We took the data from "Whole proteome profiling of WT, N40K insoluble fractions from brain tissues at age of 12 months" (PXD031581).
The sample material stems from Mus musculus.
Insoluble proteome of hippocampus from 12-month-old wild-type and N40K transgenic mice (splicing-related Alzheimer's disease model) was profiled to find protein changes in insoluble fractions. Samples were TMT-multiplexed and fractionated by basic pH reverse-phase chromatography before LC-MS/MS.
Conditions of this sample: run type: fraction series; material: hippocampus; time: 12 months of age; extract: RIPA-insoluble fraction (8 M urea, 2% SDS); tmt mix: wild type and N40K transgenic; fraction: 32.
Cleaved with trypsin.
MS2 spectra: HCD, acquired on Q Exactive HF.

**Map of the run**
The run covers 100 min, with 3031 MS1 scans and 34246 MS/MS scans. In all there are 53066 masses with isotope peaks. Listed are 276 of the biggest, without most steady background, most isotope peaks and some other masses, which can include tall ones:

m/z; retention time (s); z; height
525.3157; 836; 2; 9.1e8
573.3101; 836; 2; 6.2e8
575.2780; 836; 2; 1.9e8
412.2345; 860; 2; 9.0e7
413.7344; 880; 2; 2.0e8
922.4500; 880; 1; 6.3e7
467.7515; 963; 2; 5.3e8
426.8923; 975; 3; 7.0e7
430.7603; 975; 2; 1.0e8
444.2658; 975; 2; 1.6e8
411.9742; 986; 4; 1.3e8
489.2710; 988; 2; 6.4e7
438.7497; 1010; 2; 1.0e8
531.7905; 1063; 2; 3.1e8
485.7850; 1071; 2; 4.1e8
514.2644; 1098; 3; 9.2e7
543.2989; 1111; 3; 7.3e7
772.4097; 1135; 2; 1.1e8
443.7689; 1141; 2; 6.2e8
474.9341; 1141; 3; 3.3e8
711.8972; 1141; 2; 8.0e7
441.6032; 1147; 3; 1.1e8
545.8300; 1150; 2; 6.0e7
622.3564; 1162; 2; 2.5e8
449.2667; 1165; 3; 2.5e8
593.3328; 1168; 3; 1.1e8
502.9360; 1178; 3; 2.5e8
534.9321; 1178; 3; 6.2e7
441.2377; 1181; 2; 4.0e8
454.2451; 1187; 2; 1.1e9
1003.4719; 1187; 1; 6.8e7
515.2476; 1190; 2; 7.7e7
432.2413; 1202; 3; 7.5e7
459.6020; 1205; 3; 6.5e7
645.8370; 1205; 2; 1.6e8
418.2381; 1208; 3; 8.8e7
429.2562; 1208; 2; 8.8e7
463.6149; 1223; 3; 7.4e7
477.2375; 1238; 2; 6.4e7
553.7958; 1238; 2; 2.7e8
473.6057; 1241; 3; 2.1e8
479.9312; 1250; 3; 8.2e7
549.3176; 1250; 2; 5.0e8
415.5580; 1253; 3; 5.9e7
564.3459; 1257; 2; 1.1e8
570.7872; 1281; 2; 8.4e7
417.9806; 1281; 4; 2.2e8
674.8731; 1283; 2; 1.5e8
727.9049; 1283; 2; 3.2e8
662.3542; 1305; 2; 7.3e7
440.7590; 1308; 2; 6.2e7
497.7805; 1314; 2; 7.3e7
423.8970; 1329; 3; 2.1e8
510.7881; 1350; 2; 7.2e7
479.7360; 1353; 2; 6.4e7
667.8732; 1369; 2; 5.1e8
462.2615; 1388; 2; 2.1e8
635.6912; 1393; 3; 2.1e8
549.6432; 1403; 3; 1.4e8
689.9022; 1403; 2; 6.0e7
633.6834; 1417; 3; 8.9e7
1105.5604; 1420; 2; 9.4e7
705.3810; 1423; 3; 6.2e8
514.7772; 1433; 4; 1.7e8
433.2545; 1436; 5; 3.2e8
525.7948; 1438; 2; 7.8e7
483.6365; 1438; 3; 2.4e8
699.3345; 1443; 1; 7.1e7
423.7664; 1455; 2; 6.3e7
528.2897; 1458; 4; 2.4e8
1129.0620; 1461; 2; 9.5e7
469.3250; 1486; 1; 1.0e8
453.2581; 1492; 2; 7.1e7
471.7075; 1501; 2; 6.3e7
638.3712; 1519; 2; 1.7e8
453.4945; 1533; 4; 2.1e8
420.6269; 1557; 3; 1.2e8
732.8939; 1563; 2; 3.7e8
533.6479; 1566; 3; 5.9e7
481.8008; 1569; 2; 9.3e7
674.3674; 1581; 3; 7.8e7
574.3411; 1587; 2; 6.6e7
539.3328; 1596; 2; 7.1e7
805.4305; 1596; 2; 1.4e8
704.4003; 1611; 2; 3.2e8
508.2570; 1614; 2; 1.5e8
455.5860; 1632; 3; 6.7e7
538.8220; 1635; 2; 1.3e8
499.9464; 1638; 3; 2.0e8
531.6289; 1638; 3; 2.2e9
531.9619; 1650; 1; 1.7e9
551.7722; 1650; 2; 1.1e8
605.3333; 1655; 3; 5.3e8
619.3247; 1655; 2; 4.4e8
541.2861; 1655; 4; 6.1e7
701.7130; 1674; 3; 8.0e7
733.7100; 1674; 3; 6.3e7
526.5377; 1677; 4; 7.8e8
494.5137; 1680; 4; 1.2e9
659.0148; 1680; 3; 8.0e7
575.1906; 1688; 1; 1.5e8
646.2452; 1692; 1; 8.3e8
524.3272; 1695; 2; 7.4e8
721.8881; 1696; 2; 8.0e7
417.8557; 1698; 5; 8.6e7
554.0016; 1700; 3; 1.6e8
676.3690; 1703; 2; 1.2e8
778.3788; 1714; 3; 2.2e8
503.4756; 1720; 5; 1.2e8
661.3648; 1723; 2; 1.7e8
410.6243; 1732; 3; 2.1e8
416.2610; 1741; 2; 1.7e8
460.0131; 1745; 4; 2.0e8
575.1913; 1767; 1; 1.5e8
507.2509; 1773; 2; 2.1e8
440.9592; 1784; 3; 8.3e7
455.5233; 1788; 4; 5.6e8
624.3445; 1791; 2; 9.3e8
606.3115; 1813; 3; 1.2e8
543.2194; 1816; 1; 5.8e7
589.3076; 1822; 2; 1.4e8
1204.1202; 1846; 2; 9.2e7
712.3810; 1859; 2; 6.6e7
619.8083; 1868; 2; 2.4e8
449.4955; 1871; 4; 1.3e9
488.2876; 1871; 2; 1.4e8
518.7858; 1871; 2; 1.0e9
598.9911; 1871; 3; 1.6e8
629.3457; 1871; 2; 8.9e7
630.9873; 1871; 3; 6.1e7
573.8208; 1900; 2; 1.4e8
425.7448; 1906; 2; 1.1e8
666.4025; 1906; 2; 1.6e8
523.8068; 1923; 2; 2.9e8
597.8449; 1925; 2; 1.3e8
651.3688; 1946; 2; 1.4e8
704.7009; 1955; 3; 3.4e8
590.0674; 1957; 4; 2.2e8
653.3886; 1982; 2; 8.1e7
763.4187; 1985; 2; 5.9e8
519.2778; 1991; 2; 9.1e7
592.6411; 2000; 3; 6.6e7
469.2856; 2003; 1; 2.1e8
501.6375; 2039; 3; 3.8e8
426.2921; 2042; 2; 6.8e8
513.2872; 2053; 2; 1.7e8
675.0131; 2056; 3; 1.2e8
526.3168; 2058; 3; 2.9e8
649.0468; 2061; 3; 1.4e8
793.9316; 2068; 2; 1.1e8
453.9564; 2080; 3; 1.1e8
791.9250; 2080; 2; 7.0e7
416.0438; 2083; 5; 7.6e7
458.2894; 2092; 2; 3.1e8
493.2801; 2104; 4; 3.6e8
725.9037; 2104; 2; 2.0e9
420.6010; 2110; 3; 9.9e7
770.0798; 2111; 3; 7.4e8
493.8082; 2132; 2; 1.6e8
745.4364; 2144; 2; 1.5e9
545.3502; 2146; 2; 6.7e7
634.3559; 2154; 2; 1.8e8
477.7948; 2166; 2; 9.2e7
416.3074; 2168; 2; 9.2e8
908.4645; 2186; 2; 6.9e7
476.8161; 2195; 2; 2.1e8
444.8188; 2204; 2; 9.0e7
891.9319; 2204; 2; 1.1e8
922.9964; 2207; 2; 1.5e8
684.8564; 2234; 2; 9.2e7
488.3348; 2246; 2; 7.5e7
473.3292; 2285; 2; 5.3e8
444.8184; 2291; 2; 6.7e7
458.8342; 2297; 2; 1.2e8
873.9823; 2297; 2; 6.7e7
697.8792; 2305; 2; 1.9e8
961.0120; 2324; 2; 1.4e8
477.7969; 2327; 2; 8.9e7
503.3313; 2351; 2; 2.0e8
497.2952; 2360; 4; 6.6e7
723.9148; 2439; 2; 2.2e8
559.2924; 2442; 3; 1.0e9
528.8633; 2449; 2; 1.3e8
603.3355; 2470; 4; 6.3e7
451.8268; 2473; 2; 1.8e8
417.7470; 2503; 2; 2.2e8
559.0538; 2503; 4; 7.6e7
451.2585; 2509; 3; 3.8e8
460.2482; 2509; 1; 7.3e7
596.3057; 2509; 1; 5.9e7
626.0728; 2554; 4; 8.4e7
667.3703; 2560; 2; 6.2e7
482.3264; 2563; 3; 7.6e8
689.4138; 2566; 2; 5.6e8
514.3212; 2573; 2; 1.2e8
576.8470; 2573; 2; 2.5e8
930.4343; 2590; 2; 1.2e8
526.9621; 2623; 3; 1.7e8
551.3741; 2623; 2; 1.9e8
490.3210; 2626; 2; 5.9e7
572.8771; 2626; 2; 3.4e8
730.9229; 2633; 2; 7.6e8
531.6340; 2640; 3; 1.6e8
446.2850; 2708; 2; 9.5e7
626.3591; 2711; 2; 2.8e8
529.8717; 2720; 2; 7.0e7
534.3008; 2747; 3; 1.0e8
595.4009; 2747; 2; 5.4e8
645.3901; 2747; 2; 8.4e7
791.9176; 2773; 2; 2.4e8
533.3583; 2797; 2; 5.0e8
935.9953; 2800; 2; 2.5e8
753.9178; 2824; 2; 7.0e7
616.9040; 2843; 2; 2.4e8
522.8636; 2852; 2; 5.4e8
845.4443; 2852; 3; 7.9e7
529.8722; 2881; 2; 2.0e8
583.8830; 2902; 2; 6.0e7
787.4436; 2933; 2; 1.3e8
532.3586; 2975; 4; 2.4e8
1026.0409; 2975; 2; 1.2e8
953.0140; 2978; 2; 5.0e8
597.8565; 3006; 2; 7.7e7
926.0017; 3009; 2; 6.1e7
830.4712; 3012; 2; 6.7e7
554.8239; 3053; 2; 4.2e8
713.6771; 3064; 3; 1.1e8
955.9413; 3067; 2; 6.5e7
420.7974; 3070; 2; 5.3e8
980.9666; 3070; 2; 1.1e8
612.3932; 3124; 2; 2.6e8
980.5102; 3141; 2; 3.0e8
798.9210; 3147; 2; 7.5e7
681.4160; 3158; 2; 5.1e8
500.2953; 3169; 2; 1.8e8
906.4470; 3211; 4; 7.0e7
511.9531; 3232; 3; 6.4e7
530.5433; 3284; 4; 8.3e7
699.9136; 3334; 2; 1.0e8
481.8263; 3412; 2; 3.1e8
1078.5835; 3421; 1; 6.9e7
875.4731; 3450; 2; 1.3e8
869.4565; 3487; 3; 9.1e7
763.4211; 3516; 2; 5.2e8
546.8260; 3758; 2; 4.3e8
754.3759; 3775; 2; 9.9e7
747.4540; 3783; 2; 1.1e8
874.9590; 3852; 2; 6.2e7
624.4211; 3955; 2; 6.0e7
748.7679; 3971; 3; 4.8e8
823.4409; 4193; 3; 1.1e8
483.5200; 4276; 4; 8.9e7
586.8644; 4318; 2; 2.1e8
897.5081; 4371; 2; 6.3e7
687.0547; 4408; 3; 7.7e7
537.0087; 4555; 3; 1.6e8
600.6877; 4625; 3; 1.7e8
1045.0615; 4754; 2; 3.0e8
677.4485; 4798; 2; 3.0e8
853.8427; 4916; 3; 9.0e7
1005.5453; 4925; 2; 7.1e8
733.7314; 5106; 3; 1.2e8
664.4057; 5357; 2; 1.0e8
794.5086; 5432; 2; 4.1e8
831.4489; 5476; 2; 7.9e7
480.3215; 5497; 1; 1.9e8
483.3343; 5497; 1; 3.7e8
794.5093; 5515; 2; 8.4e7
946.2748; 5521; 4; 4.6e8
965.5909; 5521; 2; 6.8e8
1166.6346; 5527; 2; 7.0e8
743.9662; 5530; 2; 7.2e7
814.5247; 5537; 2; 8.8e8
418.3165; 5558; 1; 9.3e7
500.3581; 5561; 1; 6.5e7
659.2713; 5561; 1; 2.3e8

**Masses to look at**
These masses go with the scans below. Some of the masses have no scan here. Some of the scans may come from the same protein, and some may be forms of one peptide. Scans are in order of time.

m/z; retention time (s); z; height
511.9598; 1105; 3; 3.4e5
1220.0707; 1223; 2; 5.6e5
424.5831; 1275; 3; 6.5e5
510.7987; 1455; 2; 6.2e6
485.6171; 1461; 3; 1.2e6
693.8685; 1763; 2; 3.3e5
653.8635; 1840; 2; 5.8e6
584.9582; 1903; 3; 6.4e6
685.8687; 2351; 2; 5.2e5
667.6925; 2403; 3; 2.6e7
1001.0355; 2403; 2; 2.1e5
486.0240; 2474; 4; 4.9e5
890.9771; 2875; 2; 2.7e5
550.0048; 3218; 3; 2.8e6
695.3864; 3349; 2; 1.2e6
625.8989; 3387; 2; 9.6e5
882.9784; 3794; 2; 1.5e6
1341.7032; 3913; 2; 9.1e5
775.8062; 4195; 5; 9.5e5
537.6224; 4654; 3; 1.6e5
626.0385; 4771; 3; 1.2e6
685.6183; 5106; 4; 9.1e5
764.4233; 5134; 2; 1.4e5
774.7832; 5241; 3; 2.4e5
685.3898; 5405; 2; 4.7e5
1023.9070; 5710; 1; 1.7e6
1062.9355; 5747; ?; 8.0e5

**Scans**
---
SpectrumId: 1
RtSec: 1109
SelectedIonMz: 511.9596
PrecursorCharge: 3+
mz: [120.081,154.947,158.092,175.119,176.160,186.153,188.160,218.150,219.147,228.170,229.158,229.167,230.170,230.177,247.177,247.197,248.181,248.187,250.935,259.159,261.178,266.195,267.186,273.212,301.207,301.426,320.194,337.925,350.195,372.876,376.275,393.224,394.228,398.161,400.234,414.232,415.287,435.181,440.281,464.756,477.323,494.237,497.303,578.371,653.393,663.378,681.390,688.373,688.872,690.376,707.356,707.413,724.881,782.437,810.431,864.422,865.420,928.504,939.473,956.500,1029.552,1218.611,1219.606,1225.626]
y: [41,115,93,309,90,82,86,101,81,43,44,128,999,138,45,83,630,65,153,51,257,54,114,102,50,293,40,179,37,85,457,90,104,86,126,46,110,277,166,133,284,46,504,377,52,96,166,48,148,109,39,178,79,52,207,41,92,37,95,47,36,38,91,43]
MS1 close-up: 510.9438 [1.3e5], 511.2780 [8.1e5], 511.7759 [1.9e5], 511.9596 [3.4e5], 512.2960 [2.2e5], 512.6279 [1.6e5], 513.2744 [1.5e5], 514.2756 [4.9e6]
Peptide: [TMT6plex]-ARGPSEETTK[TMT6plex], 99%
Source protein: Insulin-like growth factor-binding protein 6 (Igfbp6, P47880)
Peak assignments:
229.16  b(2)++
230.17  cleaved tag
273.21  a(1)
301.21  b(1)
376.28  y(1)
414.23  b(6)++
440.28  b(2)-NH3
477.32  y(2)
497.30  b(3)-NH3
578.37  y(3)
681.39  b(5)-NH3
707.41  y(4)
810.43  b(6)-NH3
928.50  a(7)
939.47  b(7)-NH3
956.50  b(7)

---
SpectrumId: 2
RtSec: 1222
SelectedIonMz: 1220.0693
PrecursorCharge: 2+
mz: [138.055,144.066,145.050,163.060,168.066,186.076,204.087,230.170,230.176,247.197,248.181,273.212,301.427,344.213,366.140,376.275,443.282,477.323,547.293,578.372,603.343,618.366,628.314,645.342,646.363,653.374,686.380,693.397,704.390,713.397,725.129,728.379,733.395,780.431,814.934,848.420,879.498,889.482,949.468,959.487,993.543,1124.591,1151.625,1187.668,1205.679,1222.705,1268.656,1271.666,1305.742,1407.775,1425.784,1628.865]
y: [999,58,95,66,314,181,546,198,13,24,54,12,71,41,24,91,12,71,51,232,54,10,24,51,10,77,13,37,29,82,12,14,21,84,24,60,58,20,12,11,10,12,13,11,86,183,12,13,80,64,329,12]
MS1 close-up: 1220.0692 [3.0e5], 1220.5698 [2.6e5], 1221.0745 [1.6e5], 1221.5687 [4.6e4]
Peptide: [TMT6plex]-N[Glycan:HexNAc2Hex5]VSDTTK[TMT6plex], 90%
Source protein: Tyrosine-protein phosphatase non-receptor type substrate 1 (Sirpa, P97797)
Peak assignments:
138.06  ox HexNAc fragment
144.07  ox HexNAc fragment
168.07  ox HexNAc-2H2O
186.08  ox HexNAc-H2O
204.09  ox HexNAc
230.17  cleaved tag
344.21  b(1)
366.14  ox HexHexNAc
376.28  y(1)
443.28  b(2)
477.32  y(2)
578.37  y(3)
628.31  b(4)-NH3
645.34  b(4)
693.40  y(4)
713.40  Y1++
728.38  b(5)-H2O
780.43  y(5)
814.93  Y2++
879.50  y(6)
1222.71  Y0
1425.78  Y1
1628.87  Y2

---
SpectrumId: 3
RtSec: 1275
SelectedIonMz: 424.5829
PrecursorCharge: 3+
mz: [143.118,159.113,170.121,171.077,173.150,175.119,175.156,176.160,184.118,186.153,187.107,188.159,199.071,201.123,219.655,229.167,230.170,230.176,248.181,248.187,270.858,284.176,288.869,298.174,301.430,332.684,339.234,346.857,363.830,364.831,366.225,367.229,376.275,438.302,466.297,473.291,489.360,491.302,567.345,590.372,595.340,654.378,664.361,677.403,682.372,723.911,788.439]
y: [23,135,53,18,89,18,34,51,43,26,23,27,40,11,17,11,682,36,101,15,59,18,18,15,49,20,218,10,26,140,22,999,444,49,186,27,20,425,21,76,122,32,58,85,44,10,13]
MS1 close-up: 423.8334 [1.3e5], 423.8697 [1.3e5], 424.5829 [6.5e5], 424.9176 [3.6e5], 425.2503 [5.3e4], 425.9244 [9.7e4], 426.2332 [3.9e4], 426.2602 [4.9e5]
Peptide: [TMT6plex]-HVESVDK[TMT6plex], 99%
Source protein: Protein scribble homolog (Scrib, Q80U72)
Peak assignments:
159.11  internal SV-CO
184.12  b(1)++
187.11  internal SV
230.17  cleaved tag
298.17  b(3)++
332.68  b(4)-H2O++
339.23  a(1)
367.23  b(1)
376.28  y(1)
438.30  a(2)
466.30  b(2)
473.29  y(2)-H2O
491.30  y(2)
567.35  a(3)
590.37  y(3)
595.34  b(3)
654.38  a(4)
664.36  b(4)-H2O
677.40  y(4)
682.37  b(4)
788.44  y(5)-H2O

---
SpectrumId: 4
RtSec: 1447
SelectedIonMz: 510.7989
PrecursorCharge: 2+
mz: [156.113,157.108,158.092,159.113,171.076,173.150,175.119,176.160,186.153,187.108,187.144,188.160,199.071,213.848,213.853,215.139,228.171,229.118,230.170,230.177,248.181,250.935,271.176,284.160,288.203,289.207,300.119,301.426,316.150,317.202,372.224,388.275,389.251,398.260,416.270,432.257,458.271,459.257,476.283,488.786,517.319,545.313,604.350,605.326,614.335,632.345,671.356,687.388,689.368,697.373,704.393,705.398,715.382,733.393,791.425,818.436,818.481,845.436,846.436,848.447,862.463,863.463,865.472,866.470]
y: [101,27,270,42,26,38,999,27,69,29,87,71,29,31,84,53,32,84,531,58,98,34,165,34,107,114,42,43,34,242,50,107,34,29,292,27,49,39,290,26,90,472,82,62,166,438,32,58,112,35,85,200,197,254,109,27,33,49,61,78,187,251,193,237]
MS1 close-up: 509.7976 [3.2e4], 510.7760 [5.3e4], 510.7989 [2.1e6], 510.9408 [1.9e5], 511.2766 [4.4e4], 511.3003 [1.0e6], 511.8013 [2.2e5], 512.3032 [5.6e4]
Peptide: [TMT6plex]-SVESTLR, 99%
Source protein: Rho-associated protein kinase 2 (Rock2, P70336)
Peak assignments:
157.11  y(1)-H2O
158.09  y(1)-NH3
175.12  y(1)
187.14  internal TL-CO
215.14  internal TL
229.12  internal VE
230.17  cleaved tag
271.18  y(2)-NH3
288.20  y(2)
289.21  a(1)
316.15  internal VES
317.20  b(1)
372.22  y(3)-NH3
388.28  a(2)
389.25  y(3)
398.26  b(2)-H2O
416.27  b(2)
458.27  y(4)-H2O
459.26  y(4)-NH3
476.28  y(4)
517.32  a(3)
545.31  b(3)
604.35  a(4)
605.33  y(5)
614.34  b(4)-H2O
632.35  b(4)
704.39  y(6)
705.40  a(5)
715.38  b(5)-H2O
733.39  b(5)

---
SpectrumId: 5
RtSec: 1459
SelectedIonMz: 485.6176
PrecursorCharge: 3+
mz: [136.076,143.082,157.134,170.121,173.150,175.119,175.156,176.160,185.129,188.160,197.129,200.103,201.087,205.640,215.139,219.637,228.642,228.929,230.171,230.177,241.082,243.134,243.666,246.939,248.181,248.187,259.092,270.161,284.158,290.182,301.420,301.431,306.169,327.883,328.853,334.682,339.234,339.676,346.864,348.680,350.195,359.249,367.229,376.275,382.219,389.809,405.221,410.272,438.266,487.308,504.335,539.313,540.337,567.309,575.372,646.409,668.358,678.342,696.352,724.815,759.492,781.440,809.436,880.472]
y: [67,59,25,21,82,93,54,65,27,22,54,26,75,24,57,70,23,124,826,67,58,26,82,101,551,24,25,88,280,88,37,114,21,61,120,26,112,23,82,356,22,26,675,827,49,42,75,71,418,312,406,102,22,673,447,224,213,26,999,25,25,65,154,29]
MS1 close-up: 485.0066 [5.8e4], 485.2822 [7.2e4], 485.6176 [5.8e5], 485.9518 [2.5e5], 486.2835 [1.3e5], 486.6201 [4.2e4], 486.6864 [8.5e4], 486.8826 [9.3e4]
Peptide: [TMT6plex]-HAEELAAQK[TMT6plex], 99%
Source protein: Cyclin-T1 (Ccnt1, Q9QWV9)
Peak assignments:
143.08  internal AA
157.13  internal LA-CO
185.13  internal LA
200.10  internal AQ
201.09  internal AE
215.14  internal EL-CO
219.64  b(2)++
230.17  cleaved tag
241.08  internal EE-H2O
243.13  internal EL
259.09  internal EE
284.16  b(3)++
339.23  a(1)
339.68  b(4)-H2O++
348.68  b(4)++
359.25  y(1)-NH3
367.23  b(1)
376.28  y(1)
405.22  b(5)++
410.27  a(2)
438.27  b(2)
487.31  y(2)-NH3
504.34  y(2)
539.31  a(3)
567.31  b(3)
575.37  y(3)
646.41  y(4)
668.36  a(4)
678.34  b(4)-H2O
696.35  b(4)
759.49  y(5)
781.44  a(5)
809.44  b(5)
880.47  b(6)

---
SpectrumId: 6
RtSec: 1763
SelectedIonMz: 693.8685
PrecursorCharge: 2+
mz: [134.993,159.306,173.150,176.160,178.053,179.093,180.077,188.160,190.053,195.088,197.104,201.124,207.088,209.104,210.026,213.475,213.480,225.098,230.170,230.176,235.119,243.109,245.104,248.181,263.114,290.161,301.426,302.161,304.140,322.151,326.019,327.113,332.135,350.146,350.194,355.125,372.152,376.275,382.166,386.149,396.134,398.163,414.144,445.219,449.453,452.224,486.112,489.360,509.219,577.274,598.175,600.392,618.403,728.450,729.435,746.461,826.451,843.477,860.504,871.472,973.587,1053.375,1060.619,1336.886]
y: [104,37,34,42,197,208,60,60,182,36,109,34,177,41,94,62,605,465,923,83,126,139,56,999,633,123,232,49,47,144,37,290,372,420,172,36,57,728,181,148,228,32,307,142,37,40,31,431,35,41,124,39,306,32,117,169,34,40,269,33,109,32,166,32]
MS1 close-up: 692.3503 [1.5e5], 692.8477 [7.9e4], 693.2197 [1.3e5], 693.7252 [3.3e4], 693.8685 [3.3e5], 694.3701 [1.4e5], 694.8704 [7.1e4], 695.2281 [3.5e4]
Peptide: [Acetyl]-M[Oxidation]HSLNQEIK[TMT6plex], 99%
Source protein: Dual specificity protein phosphatase 19 (Dusp19, Q99N12)
Peak assignments:
190.05  b(1)
230.17  cleaved tag
263.11  b(2)-CH4SO
327.11  b(2)
350.15  b(3)-CH4SO
372.15  internal NQE
376.28  y(1)
386.15  a(3)
396.13  b(3)-H2O
414.14  b(3)
452.22  internal HSLN
489.36  y(2)
509.22  b(4)-H2O
577.27  b(5)-CH4SO
600.39  y(3)-H2O
618.40  y(3)
728.45  y(4)-H2O
729.44  y(4)-NH3
746.46  y(4)
843.48  y(5)-NH3
860.50  y(5)
973.59  y(6)
1060.62  y(7)

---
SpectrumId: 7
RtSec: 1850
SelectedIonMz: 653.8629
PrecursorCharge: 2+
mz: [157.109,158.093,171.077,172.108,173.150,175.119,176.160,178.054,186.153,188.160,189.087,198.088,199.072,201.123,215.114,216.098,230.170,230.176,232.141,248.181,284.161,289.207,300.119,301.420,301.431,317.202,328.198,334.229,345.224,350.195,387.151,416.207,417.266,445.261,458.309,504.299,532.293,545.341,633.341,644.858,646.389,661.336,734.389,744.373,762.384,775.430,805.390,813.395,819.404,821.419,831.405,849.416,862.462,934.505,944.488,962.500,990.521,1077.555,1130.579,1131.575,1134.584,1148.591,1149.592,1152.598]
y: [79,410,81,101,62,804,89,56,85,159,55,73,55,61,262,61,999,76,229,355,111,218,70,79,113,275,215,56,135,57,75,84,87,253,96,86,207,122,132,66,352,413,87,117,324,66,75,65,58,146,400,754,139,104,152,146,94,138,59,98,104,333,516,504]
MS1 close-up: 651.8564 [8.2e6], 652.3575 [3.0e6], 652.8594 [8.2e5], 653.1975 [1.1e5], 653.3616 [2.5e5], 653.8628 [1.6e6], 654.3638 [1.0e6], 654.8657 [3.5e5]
Peptide: [TMT6plex]-SQSETSLLGR, 99%
Source protein: Dapper homolog 3 (Dact3, Q0PHV7)
Peak assignments:
157.11  y(1)-H2O
158.09  y(1)-NH3
171.08  internal TS-H2O
175.12  y(1)
189.09  internal TS
198.09  internal QS-H2O
201.12  internal SL
215.11  y(2)-NH3
216.10  internal QS
230.17  cleaved tag
232.14  y(2)
289.21  a(1)
317.20  b(1)
328.20  y(3)-NH3
345.22  y(3)
417.27  a(2)
445.26  b(2)
458.31  y(4)
504.30  a(3)
532.29  b(3)
545.34  y(5)
633.34  a(4)
644.86  p-H2O++
646.39  y(6)
661.34  b(4)
734.39  a(5)
744.37  b(5)-H2O
762.38  b(5)
775.43  y(7)
821.42  a(6)
831.41  b(6)-H2O
849.42  b(6)
862.46  y(8)
934.51  a(7)
944.49  b(7)-H2O
962.50  b(7)
990.52  y(9)

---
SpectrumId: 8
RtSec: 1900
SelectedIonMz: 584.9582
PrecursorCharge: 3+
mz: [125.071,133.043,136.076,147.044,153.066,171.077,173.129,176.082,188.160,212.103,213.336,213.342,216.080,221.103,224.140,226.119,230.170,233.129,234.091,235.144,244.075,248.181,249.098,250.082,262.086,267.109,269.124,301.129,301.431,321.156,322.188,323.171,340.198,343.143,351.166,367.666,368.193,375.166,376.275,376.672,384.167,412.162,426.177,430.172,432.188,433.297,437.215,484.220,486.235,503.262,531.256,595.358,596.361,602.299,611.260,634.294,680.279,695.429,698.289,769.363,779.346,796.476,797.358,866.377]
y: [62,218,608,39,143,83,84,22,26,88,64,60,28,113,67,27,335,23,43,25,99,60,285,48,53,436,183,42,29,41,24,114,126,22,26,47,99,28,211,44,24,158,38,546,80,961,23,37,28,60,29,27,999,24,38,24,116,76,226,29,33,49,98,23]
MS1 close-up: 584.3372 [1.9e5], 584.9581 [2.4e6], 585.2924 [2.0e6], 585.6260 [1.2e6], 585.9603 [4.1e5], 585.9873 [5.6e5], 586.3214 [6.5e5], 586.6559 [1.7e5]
Peptide: EHYPNGVC[Carbamidomethyl]TVYGK[TMT6plex], 99%
Source protein: F-actin-capping protein subunit alpha-2 (Capza2, P47754)
Peak assignments:
133.04  Imm-C(cam)
136.08  Imm-Y
212.10  internal PN
230.17  cleaved tag
234.09  internal C[Carbamidomethyl]T-CO
244.08  internal C[Carbamidomethyl]T-H2O
249.10  b(2)-H2O
262.09  internal C[Carbamidomethyl]T
267.11  b(2)
269.12  internal PNG
301.13  internal HY
368.19  internal PNGV
375.17  internal YPN
376.28  y(1)
412.16  b(3)-H2O
430.17  b(3)
432.19  internal YPNG
433.30  y(2)
596.36  y(3)
680.28  b(6)-H2O
695.43  y(4)
698.29  b(6)
769.36  a(7)
779.35  b(7)-H2O
796.48  y(5)
797.36  b(7)

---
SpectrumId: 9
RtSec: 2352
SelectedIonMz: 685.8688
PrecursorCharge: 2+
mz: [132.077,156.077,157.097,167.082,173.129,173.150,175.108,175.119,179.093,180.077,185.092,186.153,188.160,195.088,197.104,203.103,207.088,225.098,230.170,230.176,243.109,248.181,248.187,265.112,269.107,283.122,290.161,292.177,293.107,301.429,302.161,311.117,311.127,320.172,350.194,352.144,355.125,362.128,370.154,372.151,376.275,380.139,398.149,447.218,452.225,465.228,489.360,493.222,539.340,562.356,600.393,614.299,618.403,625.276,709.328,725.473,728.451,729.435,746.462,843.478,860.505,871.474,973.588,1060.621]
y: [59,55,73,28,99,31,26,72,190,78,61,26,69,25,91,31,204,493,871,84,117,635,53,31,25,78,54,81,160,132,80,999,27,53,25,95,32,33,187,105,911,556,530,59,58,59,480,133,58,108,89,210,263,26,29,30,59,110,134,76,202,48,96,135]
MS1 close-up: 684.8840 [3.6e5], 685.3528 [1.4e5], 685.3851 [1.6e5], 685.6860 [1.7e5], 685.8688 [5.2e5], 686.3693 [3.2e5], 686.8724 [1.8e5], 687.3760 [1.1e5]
Compared with scan 6, the neutral mass is about 16.00 Da lighter. The peaks in common include that scan's y(1), y(2), y(3), y(4), y(5), y(6) and y(7). Moved by the same mass: that scan's b(2) to 311.12, b(3) to 398.15.
Peptide: [Acetyl]-MHSLNQEIK[TMT6plex], 99%
Source protein: Dual specificity protein phosphatase 19 (Dusp19, Q99N12)
Peak assignments:
197.10  internal HS-CO
207.09  internal HS-H2O
225.10  internal HS
230.17  cleaved tag
243.11  internal NQ
283.12  a(2)
293.11  b(2)-H2O
311.12  b(2)
370.15  a(3)
372.15  internal NQE
376.28  y(1)
380.14  b(3)-H2O
398.15  b(3)
452.23  internal HSLN
489.36  y(2)
493.22  b(4)-H2O
600.39  y(3)-H2O
618.40  y(3)
625.28  b(5)
728.45  y(4)-H2O
729.44  y(4)-NH3
746.46  y(4)
843.48  y(5)-NH3
860.51  y(5)
973.59  y(6)
1060.62  y(7)

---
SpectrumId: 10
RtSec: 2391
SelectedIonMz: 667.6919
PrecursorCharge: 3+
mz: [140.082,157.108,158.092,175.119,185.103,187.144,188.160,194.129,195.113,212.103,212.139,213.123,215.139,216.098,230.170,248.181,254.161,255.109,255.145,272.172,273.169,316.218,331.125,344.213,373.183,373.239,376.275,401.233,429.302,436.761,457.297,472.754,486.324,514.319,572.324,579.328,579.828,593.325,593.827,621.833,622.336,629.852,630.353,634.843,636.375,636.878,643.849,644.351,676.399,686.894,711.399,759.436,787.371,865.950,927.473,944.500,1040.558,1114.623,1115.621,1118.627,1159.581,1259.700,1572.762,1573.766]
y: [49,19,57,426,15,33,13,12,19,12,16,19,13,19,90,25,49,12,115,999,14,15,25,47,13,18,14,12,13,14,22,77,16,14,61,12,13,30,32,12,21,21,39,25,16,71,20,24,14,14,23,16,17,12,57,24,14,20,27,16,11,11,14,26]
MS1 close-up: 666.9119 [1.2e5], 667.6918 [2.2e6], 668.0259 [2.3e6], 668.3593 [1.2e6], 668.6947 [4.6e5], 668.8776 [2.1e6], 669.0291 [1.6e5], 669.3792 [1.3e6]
Peptide: [TMT6plex]-NIDRTDLQTITNDPR, 99%
Source protein: Collagen alpha-3(VI) chain (Col6a3, E9PWQ3)
Peak assignments:
157.11  y(1)-H2O
158.09  y(1)-NH3
175.12  y(1)
187.14  internal TI-CO
215.14  internal TI
216.10  internal TN
230.17  cleaved tag
254.16  y(2)-H2O
255.15  y(2)-NH3
272.17  y(2)
316.22  a(1)
331.13  internal TND
344.21  b(1)
373.18  internal DRT
429.30  a(2)
457.30  b(2)
472.75  b(6)++
572.32  b(3)
593.33  b(8)++
593.83  b(8)++ isotope
634.84  b(9)-H2O++
643.85  b(9)++
644.35  b(9)++ isotope
711.40  b(4)-NH3
927.47  b(6)-NH3
944.50  b(6)
1040.56  b(7)-NH3

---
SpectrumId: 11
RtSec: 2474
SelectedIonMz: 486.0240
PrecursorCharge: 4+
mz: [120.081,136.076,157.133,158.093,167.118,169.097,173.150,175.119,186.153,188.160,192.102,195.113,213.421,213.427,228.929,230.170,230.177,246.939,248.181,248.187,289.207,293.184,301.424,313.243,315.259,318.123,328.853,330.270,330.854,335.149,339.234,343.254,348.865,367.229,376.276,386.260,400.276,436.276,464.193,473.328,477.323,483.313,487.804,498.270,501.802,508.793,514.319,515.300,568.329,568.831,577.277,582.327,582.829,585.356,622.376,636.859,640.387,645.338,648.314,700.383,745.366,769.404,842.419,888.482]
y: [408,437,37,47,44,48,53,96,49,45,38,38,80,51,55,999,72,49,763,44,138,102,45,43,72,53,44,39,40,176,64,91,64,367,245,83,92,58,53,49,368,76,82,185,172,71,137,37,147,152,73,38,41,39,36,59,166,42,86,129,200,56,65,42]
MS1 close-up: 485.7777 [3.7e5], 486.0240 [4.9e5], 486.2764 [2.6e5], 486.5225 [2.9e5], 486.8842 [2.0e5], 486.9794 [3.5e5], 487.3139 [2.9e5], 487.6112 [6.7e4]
Peptide: [TMT6plex]-HMFK[TMT6plex]PPPALEC[Carbamidomethyl]R, 99%
Source protein: Rho-associated protein kinase 2 (Rock2, P70336)
Peak assignments:
120.08  Imm-F
158.09  y(1)-NH3
175.12  y(1)
230.17  cleaved tag
318.12  y(2)-NH3
335.15  y(2)
339.23  a(1)
367.23  b(1)
464.19  y(3)
498.27  b(2)
501.80  b(4)++
577.28  y(4)
645.34  b(3)
648.31  y(5)
745.37  y(6)
842.42  y(7)

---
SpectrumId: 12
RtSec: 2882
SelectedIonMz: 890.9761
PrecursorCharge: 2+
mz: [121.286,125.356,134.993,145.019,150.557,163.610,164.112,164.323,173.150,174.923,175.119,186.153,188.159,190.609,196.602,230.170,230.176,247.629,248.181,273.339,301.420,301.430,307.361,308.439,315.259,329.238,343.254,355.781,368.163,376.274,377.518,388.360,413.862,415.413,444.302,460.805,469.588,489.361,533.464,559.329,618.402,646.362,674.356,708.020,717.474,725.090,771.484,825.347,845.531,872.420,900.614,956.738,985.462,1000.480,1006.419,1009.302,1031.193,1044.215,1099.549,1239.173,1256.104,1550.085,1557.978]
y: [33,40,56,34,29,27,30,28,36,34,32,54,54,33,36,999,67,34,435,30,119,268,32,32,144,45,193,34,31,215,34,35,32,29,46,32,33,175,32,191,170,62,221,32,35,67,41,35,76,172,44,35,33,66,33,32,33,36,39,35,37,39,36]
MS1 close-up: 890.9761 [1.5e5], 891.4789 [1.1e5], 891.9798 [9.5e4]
Peptide: [TMT6plex]-ITDDM[Oxidation]DQVELK[TMT6plex], 99%
Source protein: DnaJ homolog subfamily A member 4 (Dnaja4, Q9JMC3)
Peak assignments:
230.17  cleaved tag
315.26  a(1)
343.25  b(1)
376.27  y(1)
444.30  b(2)
489.36  y(2)
559.33  b(3)
618.40  y(3)
646.36  a(4)
674.36  b(4)
717.47  y(4)
845.53  y(5)
872.42  b(6)-CH4SO
1000.48  b(7)-CH4SO
1099.55  b(8)-CH4SO

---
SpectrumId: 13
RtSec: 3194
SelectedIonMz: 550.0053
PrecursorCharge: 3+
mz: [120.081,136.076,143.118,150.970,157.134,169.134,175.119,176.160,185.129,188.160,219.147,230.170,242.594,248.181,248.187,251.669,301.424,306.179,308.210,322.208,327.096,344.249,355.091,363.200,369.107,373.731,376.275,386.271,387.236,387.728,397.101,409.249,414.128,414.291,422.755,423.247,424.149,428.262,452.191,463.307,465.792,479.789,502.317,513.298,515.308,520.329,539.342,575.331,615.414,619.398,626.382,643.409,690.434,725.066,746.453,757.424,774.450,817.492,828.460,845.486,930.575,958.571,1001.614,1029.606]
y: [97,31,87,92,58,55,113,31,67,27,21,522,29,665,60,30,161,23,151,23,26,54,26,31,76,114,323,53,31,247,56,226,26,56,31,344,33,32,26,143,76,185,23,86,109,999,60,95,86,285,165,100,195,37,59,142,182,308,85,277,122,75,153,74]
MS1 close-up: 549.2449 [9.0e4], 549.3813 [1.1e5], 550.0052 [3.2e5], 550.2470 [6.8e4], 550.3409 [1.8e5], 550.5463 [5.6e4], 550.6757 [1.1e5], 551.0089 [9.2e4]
Peptide: [TMT6plex]-RGSIMALAVGSK[TMT6plex], 99%
Source protein: Collagen alpha-3(VI) chain (Col6a3, E9PWQ3)
Peak assignments:
157.13  internal AL-CO
185.13  internal AL
230.17  cleaved tag
322.21  b(4)++
376.28  y(1)
386.27  b(1)
387.73  b(5)++
423.25  b(6)++
463.31  y(2)
479.79  b(7)++
502.32  y(3)-H2O
513.30  b(3)-NH3
515.31  b(8)++
520.33  y(3)
615.41  a(4)
619.40  y(4)
626.38  b(4)-NH3
643.41  b(4)
690.43  y(5)
746.45  a(5)
757.42  b(5)-NH3
774.45  b(5)
817.49  a(6)
828.46  b(6)-NH3
845.49  b(6)
930.58  a(7)
958.57  b(7)
1001.61  a(8)
1029.61  b(8)

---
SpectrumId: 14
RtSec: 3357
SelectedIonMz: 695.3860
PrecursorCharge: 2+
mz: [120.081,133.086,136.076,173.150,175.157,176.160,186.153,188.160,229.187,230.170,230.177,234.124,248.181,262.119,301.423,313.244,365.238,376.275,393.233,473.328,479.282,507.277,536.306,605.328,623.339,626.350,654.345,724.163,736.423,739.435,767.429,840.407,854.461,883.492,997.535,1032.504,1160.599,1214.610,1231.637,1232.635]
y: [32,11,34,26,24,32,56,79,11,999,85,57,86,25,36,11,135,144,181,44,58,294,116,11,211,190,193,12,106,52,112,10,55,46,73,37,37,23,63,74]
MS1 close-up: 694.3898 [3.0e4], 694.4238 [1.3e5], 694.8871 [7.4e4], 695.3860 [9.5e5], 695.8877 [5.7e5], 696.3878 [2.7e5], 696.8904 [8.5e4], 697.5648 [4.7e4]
Peptide: [TMT6plex]-YNFLSC[Carbamidomethyl]K[TMT6plex], 99%
Source protein: Palmitoyl thioesterase CPT1C (Cpt1c, Q8BGD5)
Peak assignments:
120.08  Imm-F
136.08  Imm-Y
230.17  cleaved tag
234.12  internal NF-CO
262.12  internal NF
365.24  a(1)
376.28  y(1)
393.23  b(1)
479.28  a(2)
507.28  b(2)
536.31  y(2)
605.33  y(3)-H2O
623.34  y(3)
626.35  a(3)
654.35  b(3)
736.42  y(4)
739.44  a(4)
767.43  b(4)
854.46  b(5)
883.49  y(5)
997.54  y(6)

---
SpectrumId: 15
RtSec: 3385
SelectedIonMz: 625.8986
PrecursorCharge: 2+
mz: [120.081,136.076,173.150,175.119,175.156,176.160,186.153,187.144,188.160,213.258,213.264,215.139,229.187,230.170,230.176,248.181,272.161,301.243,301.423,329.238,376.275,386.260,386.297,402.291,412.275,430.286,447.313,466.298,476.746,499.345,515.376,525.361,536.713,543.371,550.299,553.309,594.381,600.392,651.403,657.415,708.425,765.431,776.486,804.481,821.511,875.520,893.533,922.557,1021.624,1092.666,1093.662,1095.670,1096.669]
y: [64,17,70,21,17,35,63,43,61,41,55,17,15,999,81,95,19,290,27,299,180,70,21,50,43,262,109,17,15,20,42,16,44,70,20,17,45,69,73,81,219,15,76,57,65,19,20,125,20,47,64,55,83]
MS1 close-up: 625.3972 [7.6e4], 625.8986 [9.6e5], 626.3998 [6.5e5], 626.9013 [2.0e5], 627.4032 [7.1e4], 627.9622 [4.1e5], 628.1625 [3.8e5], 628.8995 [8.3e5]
Peptide: [TMT6plex]-VTIGGFAK[TMT6plex], 99%
Source protein: Tripartite motif-containing protein 46 (Trim46, Q7TNM2)
Peak assignments:
120.08  Imm-F
187.14  internal TI-CO
215.14  internal TI
230.17  cleaved tag
272.16  internal TIG
301.24  a(1)
329.24  b(1)
376.28  y(1)
402.29  a(2)
412.28  b(2)-H2O
430.29  b(2)
447.31  y(2)
515.38  a(3)
525.36  b(3)-H2O
543.37  b(3)
594.38  y(3)
600.39  b(4)
651.40  y(4)
657.42  b(5)
708.43  y(5)
776.49  a(6)
804.48  b(6)
821.51  y(6)
875.52  b(7)
922.56  y(7)

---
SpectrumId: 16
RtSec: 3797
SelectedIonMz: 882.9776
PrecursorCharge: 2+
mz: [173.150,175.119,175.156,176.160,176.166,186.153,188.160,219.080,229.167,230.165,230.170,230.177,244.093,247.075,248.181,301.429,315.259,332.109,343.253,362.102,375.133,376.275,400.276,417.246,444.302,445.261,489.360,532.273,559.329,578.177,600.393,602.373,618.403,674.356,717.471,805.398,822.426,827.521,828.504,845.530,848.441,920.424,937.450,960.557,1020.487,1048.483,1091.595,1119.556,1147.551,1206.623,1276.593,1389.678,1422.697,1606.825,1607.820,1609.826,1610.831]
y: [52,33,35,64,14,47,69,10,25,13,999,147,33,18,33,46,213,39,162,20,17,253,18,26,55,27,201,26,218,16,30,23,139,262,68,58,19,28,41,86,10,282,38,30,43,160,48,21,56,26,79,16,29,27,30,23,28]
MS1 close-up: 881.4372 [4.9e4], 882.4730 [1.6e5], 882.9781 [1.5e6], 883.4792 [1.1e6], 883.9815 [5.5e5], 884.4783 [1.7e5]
Compared with scan 12, the neutral mass is about 16.00 Da lighter. Recurring here: that scan's b(2), b(3), b(4), y(1), y(2), y(3), y(4) and y(5).
Peptide: [TMT6plex]-ITDDMDQVELK[TMT6plex], 99%
Source protein: DnaJ homolog subfamily A member 4 (Dnaja4, Q9JMC3)
Peak assignments:
219.08  internal DM-CO
230.17  cleaved tag
244.09  internal DQ
247.08  internal DM
315.26  a(1)
332.11  internal TDD
343.25  b(1)
362.10  internal DDM
375.13  internal MDQ
376.28  y(1)
444.30  b(2)
489.36  y(2)
559.33  b(3)
600.39  y(3)-H2O
618.40  y(3)
674.36  b(4)
717.47  y(4)
805.40  b(5)
827.52  y(5)-H2O
828.50  y(5)-NH3
845.53  y(5)
920.42  b(6)
960.56  y(6)
1020.49  a(7)
1048.48  b(7)
1091.60  y(7)
1119.56  a(8)
1147.55  b(8)
1206.62  y(8)
1276.59  b(9)
1389.68  b(10)
1422.70  y(10)

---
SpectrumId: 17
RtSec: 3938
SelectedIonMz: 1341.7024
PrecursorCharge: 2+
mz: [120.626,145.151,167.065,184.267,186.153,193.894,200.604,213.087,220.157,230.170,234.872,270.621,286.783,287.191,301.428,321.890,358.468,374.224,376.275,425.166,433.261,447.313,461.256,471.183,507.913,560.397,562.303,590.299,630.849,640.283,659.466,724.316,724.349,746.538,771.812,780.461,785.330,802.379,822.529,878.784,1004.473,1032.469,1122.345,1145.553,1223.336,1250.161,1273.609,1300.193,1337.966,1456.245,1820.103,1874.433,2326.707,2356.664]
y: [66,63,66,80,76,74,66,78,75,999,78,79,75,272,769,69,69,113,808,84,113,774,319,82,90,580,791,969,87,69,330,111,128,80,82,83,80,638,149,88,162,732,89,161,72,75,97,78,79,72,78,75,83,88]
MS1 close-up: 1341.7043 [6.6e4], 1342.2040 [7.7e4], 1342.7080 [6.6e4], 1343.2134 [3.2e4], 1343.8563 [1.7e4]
Peptide: [TMT6plex]-GSSEPDTEIQSGGGTEVYVLAK[TMT6plex], 99%
Source protein: Tyrosine-protein phosphatase non-receptor type substrate 1 (Sirpa, P97797)
Peak assignments:
213.09  internal PD
230.17  cleaved tag
287.19  b(1)
374.22  b(2)
376.28  y(1)
433.26  a(3)
447.31  y(2)
461.26  b(3)
560.40  y(3)
562.30  a(4)
590.30  b(4)
659.47  y(4)
802.38  b(6)
822.53  y(5)
1004.47  a(8)
1032.47  b(8)
1145.55  b(9)
1273.61  b(10)

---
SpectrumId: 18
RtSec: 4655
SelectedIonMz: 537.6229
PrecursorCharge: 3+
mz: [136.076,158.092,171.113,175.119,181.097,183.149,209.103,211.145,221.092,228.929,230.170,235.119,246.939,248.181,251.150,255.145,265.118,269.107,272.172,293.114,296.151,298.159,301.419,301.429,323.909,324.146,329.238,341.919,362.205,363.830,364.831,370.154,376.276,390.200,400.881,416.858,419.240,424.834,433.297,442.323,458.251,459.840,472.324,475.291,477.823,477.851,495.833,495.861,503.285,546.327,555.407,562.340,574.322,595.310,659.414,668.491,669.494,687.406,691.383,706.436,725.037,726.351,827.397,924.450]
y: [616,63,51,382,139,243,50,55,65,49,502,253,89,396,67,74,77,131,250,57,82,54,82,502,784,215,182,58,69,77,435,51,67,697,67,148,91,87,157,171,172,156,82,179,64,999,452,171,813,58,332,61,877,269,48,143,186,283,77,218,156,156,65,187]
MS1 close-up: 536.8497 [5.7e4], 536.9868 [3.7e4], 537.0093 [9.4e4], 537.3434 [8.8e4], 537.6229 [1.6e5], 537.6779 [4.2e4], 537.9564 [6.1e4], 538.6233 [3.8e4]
Peptide: [TMT6plex]-C[Carbamidomethyl]LALPTMHWPR, 99%
Source protein: Genetic suppressor element 1 (Gse1, Q3U3C9)
Peak assignments:
158.09  y(1)-NH3
175.12  y(1)
230.17  cleaved tag
255.15  y(2)-NH3
272.17  y(2)
298.16  y(4)++
362.21  a(1)
370.15  internal TMH
390.20  b(1)
458.25  y(3)
475.29  a(2)
503.29  b(2)
546.33  a(3)
574.32  b(3)
595.31  y(4)
659.41  a(4)
687.41  b(4)
726.35  y(5)
827.40  y(6)
924.45  y(7)
Likely also present: [TMT6plex]-VLLLHLEEGK[TMT6plex], charge 3, m/z 537.01; its peaks: y(1) 376.28, y(2) 433.30, b(2) 442.32, b(3) 555.41, y(3) 562.34, b(4) 668.49, y(4) 691.38

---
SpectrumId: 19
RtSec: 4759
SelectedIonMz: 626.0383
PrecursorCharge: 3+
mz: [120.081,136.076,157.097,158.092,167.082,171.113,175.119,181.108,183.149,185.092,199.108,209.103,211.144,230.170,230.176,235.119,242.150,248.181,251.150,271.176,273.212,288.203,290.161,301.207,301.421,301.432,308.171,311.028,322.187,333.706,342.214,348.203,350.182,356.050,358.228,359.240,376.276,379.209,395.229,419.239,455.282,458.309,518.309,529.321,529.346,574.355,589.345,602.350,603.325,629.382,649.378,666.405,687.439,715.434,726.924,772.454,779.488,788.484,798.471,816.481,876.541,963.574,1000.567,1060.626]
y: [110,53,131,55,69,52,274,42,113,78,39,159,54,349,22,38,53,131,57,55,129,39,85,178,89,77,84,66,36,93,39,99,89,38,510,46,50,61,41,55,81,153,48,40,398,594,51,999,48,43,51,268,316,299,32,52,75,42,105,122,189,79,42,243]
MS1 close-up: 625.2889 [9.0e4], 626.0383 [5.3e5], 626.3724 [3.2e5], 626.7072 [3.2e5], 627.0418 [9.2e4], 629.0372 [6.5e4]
Peptide: [TMT6plex]-AGPFLTPSPLHAVALR, 99%
Source protein: Dapper homolog 3 (Dact3, Q0PHV7)
Peak assignments:
120.08  Imm-F
157.10  internal PS-CO
158.09  y(1)-NH3
167.08  internal PS-H2O
171.11  internal AV
175.12  y(1)
181.11  internal HA-CO
183.15  internal PL-CO
185.09  internal PS
199.11  internal TP
209.10  internal HA
211.14  internal PL
230.17  cleaved tag
242.15  internal AVA
251.15  internal LH
271.18  y(2)-NH3
273.21  a(1)
288.20  y(2)
301.21  b(1)
308.17  internal HAV
322.19  internal LHA
333.71  y(6)++
342.21  y(3)-NH3
348.20  internal PLH
358.23  b(2)
359.24  y(3)
379.21  internal HAVA
395.23  internal PSPL
419.24  internal PLHA
455.28  b(3)
458.31  y(4)
518.31  internal PLHAV
529.35  y(5)
574.36  a(4)
589.35  internal PLHAVA
602.35  b(4)
603.33  internal PSPLHA
649.38  y(6)-NH3
666.41  y(6)
687.44  a(5)
715.43  b(5)
779.49  y(7)
788.48  a(6)
798.47  b(6)-H2O
816.48  b(6)
876.54  y(8)
963.57  y(9)
1000.57  b(8)
1060.63  y(10)

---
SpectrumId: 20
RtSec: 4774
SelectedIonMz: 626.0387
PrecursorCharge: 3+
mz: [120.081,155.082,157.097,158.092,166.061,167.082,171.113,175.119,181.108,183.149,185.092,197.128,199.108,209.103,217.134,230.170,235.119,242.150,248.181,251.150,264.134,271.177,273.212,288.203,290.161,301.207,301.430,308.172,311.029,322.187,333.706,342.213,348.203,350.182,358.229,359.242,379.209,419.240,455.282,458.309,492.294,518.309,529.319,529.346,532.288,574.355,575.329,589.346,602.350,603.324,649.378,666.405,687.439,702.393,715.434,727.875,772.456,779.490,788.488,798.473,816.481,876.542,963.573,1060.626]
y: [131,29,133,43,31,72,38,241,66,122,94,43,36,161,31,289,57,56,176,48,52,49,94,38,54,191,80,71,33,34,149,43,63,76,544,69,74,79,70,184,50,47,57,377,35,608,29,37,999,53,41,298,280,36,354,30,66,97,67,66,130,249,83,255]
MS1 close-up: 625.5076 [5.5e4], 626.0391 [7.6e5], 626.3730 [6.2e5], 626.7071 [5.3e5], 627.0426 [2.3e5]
The same precursor as scan 19 and at about the same time. The peaks in common include scan 19's y(4), y(5), y(6), y(6)++, y(7), y(8), y(9) and y(10).
Peptide: [TMT6plex]-AGPFLTPSPLHAVALR, 99%
Source protein: Dapper homolog 3 (Dact3, Q0PHV7)
Peak assignments:
120.08  Imm-F
155.08  internal GP
157.10  internal PS-CO
158.09  y(1)-NH3
167.08  internal PS-H2O
171.11  internal AV
175.12  y(1)
181.11  internal HA-CO
185.09  internal PS
199.11  internal TP
209.10  internal HA
230.17  cleaved tag
242.15  internal AVA
251.15  internal LH
271.18  y(2)-NH3
273.21  a(1)
288.20  y(2)
301.21  b(1)
308.17  internal HAV
322.19  internal LHA
333.71  y(6)++
342.21  y(3)-NH3
348.20  internal PLH
358.23  b(2)
359.24  y(3)
379.21  internal HAVA
419.24  internal PLHA
455.28  b(3)
458.31  y(4)
518.31  internal PLHAV
529.35  y(5)
532.29  internal PSPLH
574.36  a(4)
589.35  internal PLHAVA
602.35  b(4)
603.32  internal PSPLHA
649.38  y(6)-NH3
666.41  y(6)
687.44  a(5)
715.43  b(5)
779.49  y(7)
788.49  a(6)
798.47  b(6)-H2O
816.48  b(6)
876.54  y(8)
963.57  y(9)
1060.63  y(10)

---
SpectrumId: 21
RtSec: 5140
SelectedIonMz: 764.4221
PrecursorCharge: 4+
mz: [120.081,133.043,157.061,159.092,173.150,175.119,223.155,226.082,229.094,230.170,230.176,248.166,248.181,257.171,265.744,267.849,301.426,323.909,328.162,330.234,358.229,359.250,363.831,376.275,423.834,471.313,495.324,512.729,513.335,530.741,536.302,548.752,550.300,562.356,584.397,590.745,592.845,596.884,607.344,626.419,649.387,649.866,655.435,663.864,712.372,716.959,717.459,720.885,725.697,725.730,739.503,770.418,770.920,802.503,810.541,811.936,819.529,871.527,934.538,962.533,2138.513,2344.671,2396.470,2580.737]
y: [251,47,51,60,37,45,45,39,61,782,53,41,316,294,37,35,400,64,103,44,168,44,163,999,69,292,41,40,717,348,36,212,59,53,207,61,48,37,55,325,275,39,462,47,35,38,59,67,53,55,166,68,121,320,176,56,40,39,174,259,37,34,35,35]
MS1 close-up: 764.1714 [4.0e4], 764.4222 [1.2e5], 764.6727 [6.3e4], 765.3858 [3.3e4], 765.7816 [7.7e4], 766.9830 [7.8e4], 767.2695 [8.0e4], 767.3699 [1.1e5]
Peptide: [TMT6plex]-QLLAFC[Carbamidomethyl]HINNVTENSSSVALLHK[TMT6plex] selected as M+1, 95%
Source protein: HECT-type E3 ubiquitin transferase (Herc1, E9PZP8)
Peak assignments:
120.08  Imm-F
133.04  Imm-C(cam)
229.09  internal NN
230.17  cleaved tag
257.17  y(2)++
328.16  internal NNV
330.23  a(1)
358.23  b(1)
359.25  y(1)-NH3
376.28  y(1)
471.31  b(2)
495.32  y(2)-H2O
513.34  y(2)
550.30  b(7)++
584.40  b(3)
626.42  y(3)
655.44  b(4)
663.86  b(9)++
712.37  b(10)-NH3++
720.89  b(10)++
739.50  y(4)
770.42  b(11)++
770.92  b(11)++ isotope
802.50  b(5)
810.54  y(5)
811.94  b(12)-H2O++
934.54  a(6)
962.53  b(6)

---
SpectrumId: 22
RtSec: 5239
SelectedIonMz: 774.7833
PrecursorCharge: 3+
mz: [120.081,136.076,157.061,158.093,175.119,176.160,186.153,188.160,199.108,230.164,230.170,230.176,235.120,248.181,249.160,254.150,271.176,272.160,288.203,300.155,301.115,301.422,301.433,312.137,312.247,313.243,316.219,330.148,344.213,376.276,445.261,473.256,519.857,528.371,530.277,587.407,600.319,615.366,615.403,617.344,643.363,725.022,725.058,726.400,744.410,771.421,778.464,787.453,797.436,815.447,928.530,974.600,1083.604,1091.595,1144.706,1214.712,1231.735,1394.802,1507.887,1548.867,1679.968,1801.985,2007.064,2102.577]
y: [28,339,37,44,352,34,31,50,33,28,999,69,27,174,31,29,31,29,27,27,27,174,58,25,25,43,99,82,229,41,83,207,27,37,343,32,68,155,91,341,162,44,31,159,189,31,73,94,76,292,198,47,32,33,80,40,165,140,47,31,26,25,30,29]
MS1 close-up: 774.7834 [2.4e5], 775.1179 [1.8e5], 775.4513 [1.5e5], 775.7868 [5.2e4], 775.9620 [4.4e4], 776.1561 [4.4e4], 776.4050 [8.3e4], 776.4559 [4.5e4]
Peptide: [TMT6plex]-NEGITALYSGLK[TMT6plex]PTMIR, 99%
Source protein: Mitochondrial ornithine transporter 1 (Slc25a15, Q9WVD5)
Peak assignments:
136.08  Imm-Y
158.09  y(1)-NH3
175.12  y(1)
199.11  internal PT
230.17  cleaved tag
254.15  internal GIT-H2O
271.18  y(2)-NH3
272.16  internal GIT
288.20  y(2)
300.16  internal EGI
312.14  internal PTM-H2O
316.22  a(1)
330.15  internal PTM
344.21  b(1)
445.26  a(2)
473.26  b(2)
528.37  internal GLK[TMT6plex]
530.28  b(3)
600.32  y(5)-NH3
615.37  a(4)
615.40  internal SGLK[TMT6plex]
617.34  y(5)
643.36  b(4)
726.40  b(5)-H2O
744.41  b(5)
787.45  a(6)
797.44  b(6)-H2O
815.45  b(6)
928.53  b(7)
974.60  y(6)
1091.60  b(8)
1144.71  y(8)
1214.71  y(9)-NH3
1231.74  y(9)
1394.80  y(10)
1507.89  y(11)
1679.97  y(13)

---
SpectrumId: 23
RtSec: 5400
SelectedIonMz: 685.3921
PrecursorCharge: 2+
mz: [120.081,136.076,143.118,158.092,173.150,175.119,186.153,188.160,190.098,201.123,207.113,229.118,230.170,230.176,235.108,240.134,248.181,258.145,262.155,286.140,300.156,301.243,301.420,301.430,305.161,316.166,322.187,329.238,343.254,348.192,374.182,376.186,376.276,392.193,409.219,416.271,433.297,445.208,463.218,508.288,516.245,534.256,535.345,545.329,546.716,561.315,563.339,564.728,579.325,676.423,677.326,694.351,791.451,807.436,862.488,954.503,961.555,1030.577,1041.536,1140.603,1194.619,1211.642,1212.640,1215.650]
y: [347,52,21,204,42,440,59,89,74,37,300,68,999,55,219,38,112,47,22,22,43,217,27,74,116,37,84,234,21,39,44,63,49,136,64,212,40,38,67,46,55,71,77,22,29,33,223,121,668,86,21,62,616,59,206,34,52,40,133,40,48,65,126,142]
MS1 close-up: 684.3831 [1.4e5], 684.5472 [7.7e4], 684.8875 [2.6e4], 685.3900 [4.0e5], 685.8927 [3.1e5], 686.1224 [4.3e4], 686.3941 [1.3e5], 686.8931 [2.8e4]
Peptide: [TMT6plex]-VSFLDAVSFR, 99%
Source protein: Tripartite motif-containing protein 46 (Trim46, Q7TNM2)
Peak assignments:
120.08  Imm-F
158.09  y(1)-NH3
175.12  y(1)
201.12  internal LD-CO
207.11  internal SF-CO
229.12  internal LD
230.17  cleaved tag
235.11  internal SF
240.13  internal AVS-H2O
258.15  internal AVS
286.14  internal DAV
300.16  internal LDA
301.24  a(1)
305.16  y(2)-NH3
322.19  y(2)
329.24  b(1)
348.19  internal SFL
376.19  internal FLD
392.19  y(3)-NH3
409.22  y(3)
416.27  b(2)
463.22  internal SFLD
508.29  y(4)
535.35  a(3)
545.33  b(3)-H2O
561.32  y(5)-H2O
563.34  b(3)
579.33  y(5)
676.42  b(4)
677.33  y(6)-NH3
694.35  y(6)
791.45  b(5)
807.44  y(7)
862.49  b(6)
954.50  y(8)
961.56  b(7)
1030.58  b(8)-H2O
1041.54  y(9)

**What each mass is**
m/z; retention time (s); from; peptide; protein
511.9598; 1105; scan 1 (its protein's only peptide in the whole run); [TMT6plex]-ARGPSEETTK[TMT6plex]; Igfbp6 (rests on one peptide)
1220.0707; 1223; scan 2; [TMT6plex]-N[Glycan:HexNAc2Hex5]VSDTTK[TMT6plex]; Sirpa
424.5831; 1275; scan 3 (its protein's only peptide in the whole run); [TMT6plex]-HVESVDK[TMT6plex]; Scrib (rests on one peptide)
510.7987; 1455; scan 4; [TMT6plex]-SVESTLR; Rock2
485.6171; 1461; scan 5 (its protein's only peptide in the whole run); [TMT6plex]-HAEELAAQK[TMT6plex]; Ccnt1 (rests on one peptide)
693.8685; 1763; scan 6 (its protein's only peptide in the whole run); [Acetyl]-M[Oxidation]HSLNQEIK[TMT6plex]; Dusp19 (rests on one peptide)
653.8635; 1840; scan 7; [TMT6plex]-SQSETSLLGR; Dact3
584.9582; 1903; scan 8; EHYPNGVC[Carbamidomethyl]TVYGK[TMT6plex]; Capza2
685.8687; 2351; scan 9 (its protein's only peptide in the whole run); [Acetyl]-MHSLNQEIK[TMT6plex]; Dusp19 (rests on one peptide)
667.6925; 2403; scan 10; [TMT6plex]-NIDRTDLQTITNDPR; Col6a3
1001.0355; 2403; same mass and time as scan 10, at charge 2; [TMT6plex]-NIDRTDLQTITNDPR; Col6a3
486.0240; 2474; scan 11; [TMT6plex]-HMFK[TMT6plex]PPPALEC[Carbamidomethyl]R; Rock2
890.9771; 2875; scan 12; [TMT6plex]-ITDDM[Oxidation]DQVELK[TMT6plex]; Dnaja4
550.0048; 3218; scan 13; [TMT6plex]-RGSIMALAVGSK[TMT6plex]; Col6a3
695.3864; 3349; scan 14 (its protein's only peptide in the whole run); [TMT6plex]-YNFLSC[Carbamidomethyl]K[TMT6plex]; Cpt1c (rests on one peptide)
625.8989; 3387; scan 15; [TMT6plex]-VTIGGFAK[TMT6plex]; Trim46
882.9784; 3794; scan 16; [TMT6plex]-ITDDMDQVELK[TMT6plex]; Dnaja4
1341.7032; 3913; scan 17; [TMT6plex]-GSSEPDTEIQSGGGTEVYVLAK[TMT6plex]; Sirpa
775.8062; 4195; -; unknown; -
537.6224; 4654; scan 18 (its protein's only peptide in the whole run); [TMT6plex]-C[Carbamidomethyl]LALPTMHWPR; Gse1 (rests on one peptide)
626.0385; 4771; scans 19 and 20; [TMT6plex]-AGPFLTPSPLHAVALR; Dact3
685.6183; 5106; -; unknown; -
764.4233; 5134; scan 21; [TMT6plex]-QLLAFC[Carbamidomethyl]HINNVTENSSSVALLHK[TMT6plex] selected as M+1; Herc1
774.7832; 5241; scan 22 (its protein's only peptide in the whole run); [TMT6plex]-NEGITALYSGLK[TMT6plex]PTMIR; Slc25a15 (rests on one peptide)
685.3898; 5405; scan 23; [TMT6plex]-VSFLDAVSFR; Trim46
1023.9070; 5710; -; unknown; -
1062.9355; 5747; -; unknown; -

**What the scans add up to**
- Scans 2 and 17: 2 peptides of Tyrosine-protein phosphatase non-receptor type substrate 1 (Sirpa, P97797). These scans cover residues 92-98 and 127-148 of its 513 residues.
- Scans 4 and 11: 2 peptides of Rho-associated protein kinase 2 (Rock2, P70336). These scans cover residues 493-499 and 1283-1294 of its 1388 residues.
- Scans 7, 19 and 20: 2 peptides of Dapper homolog 3 (Dact3, Q0PHV7). These scans cover residues 210-225 and 407-416 of its 610 residues.
- Scans 10 and 13: 2 peptides of Collagen alpha-3(VI) chain (Col6a3, E9PWQ3). These scans cover residues 573-584 and 1574-1588 of its 3284 residues.
- Scans 15 and 23: 2 peptides of Tripartite motif-containing protein 46 (Trim46, Q7TNM2). These scans cover residues 702-711 and 750-757 of its 759 residues.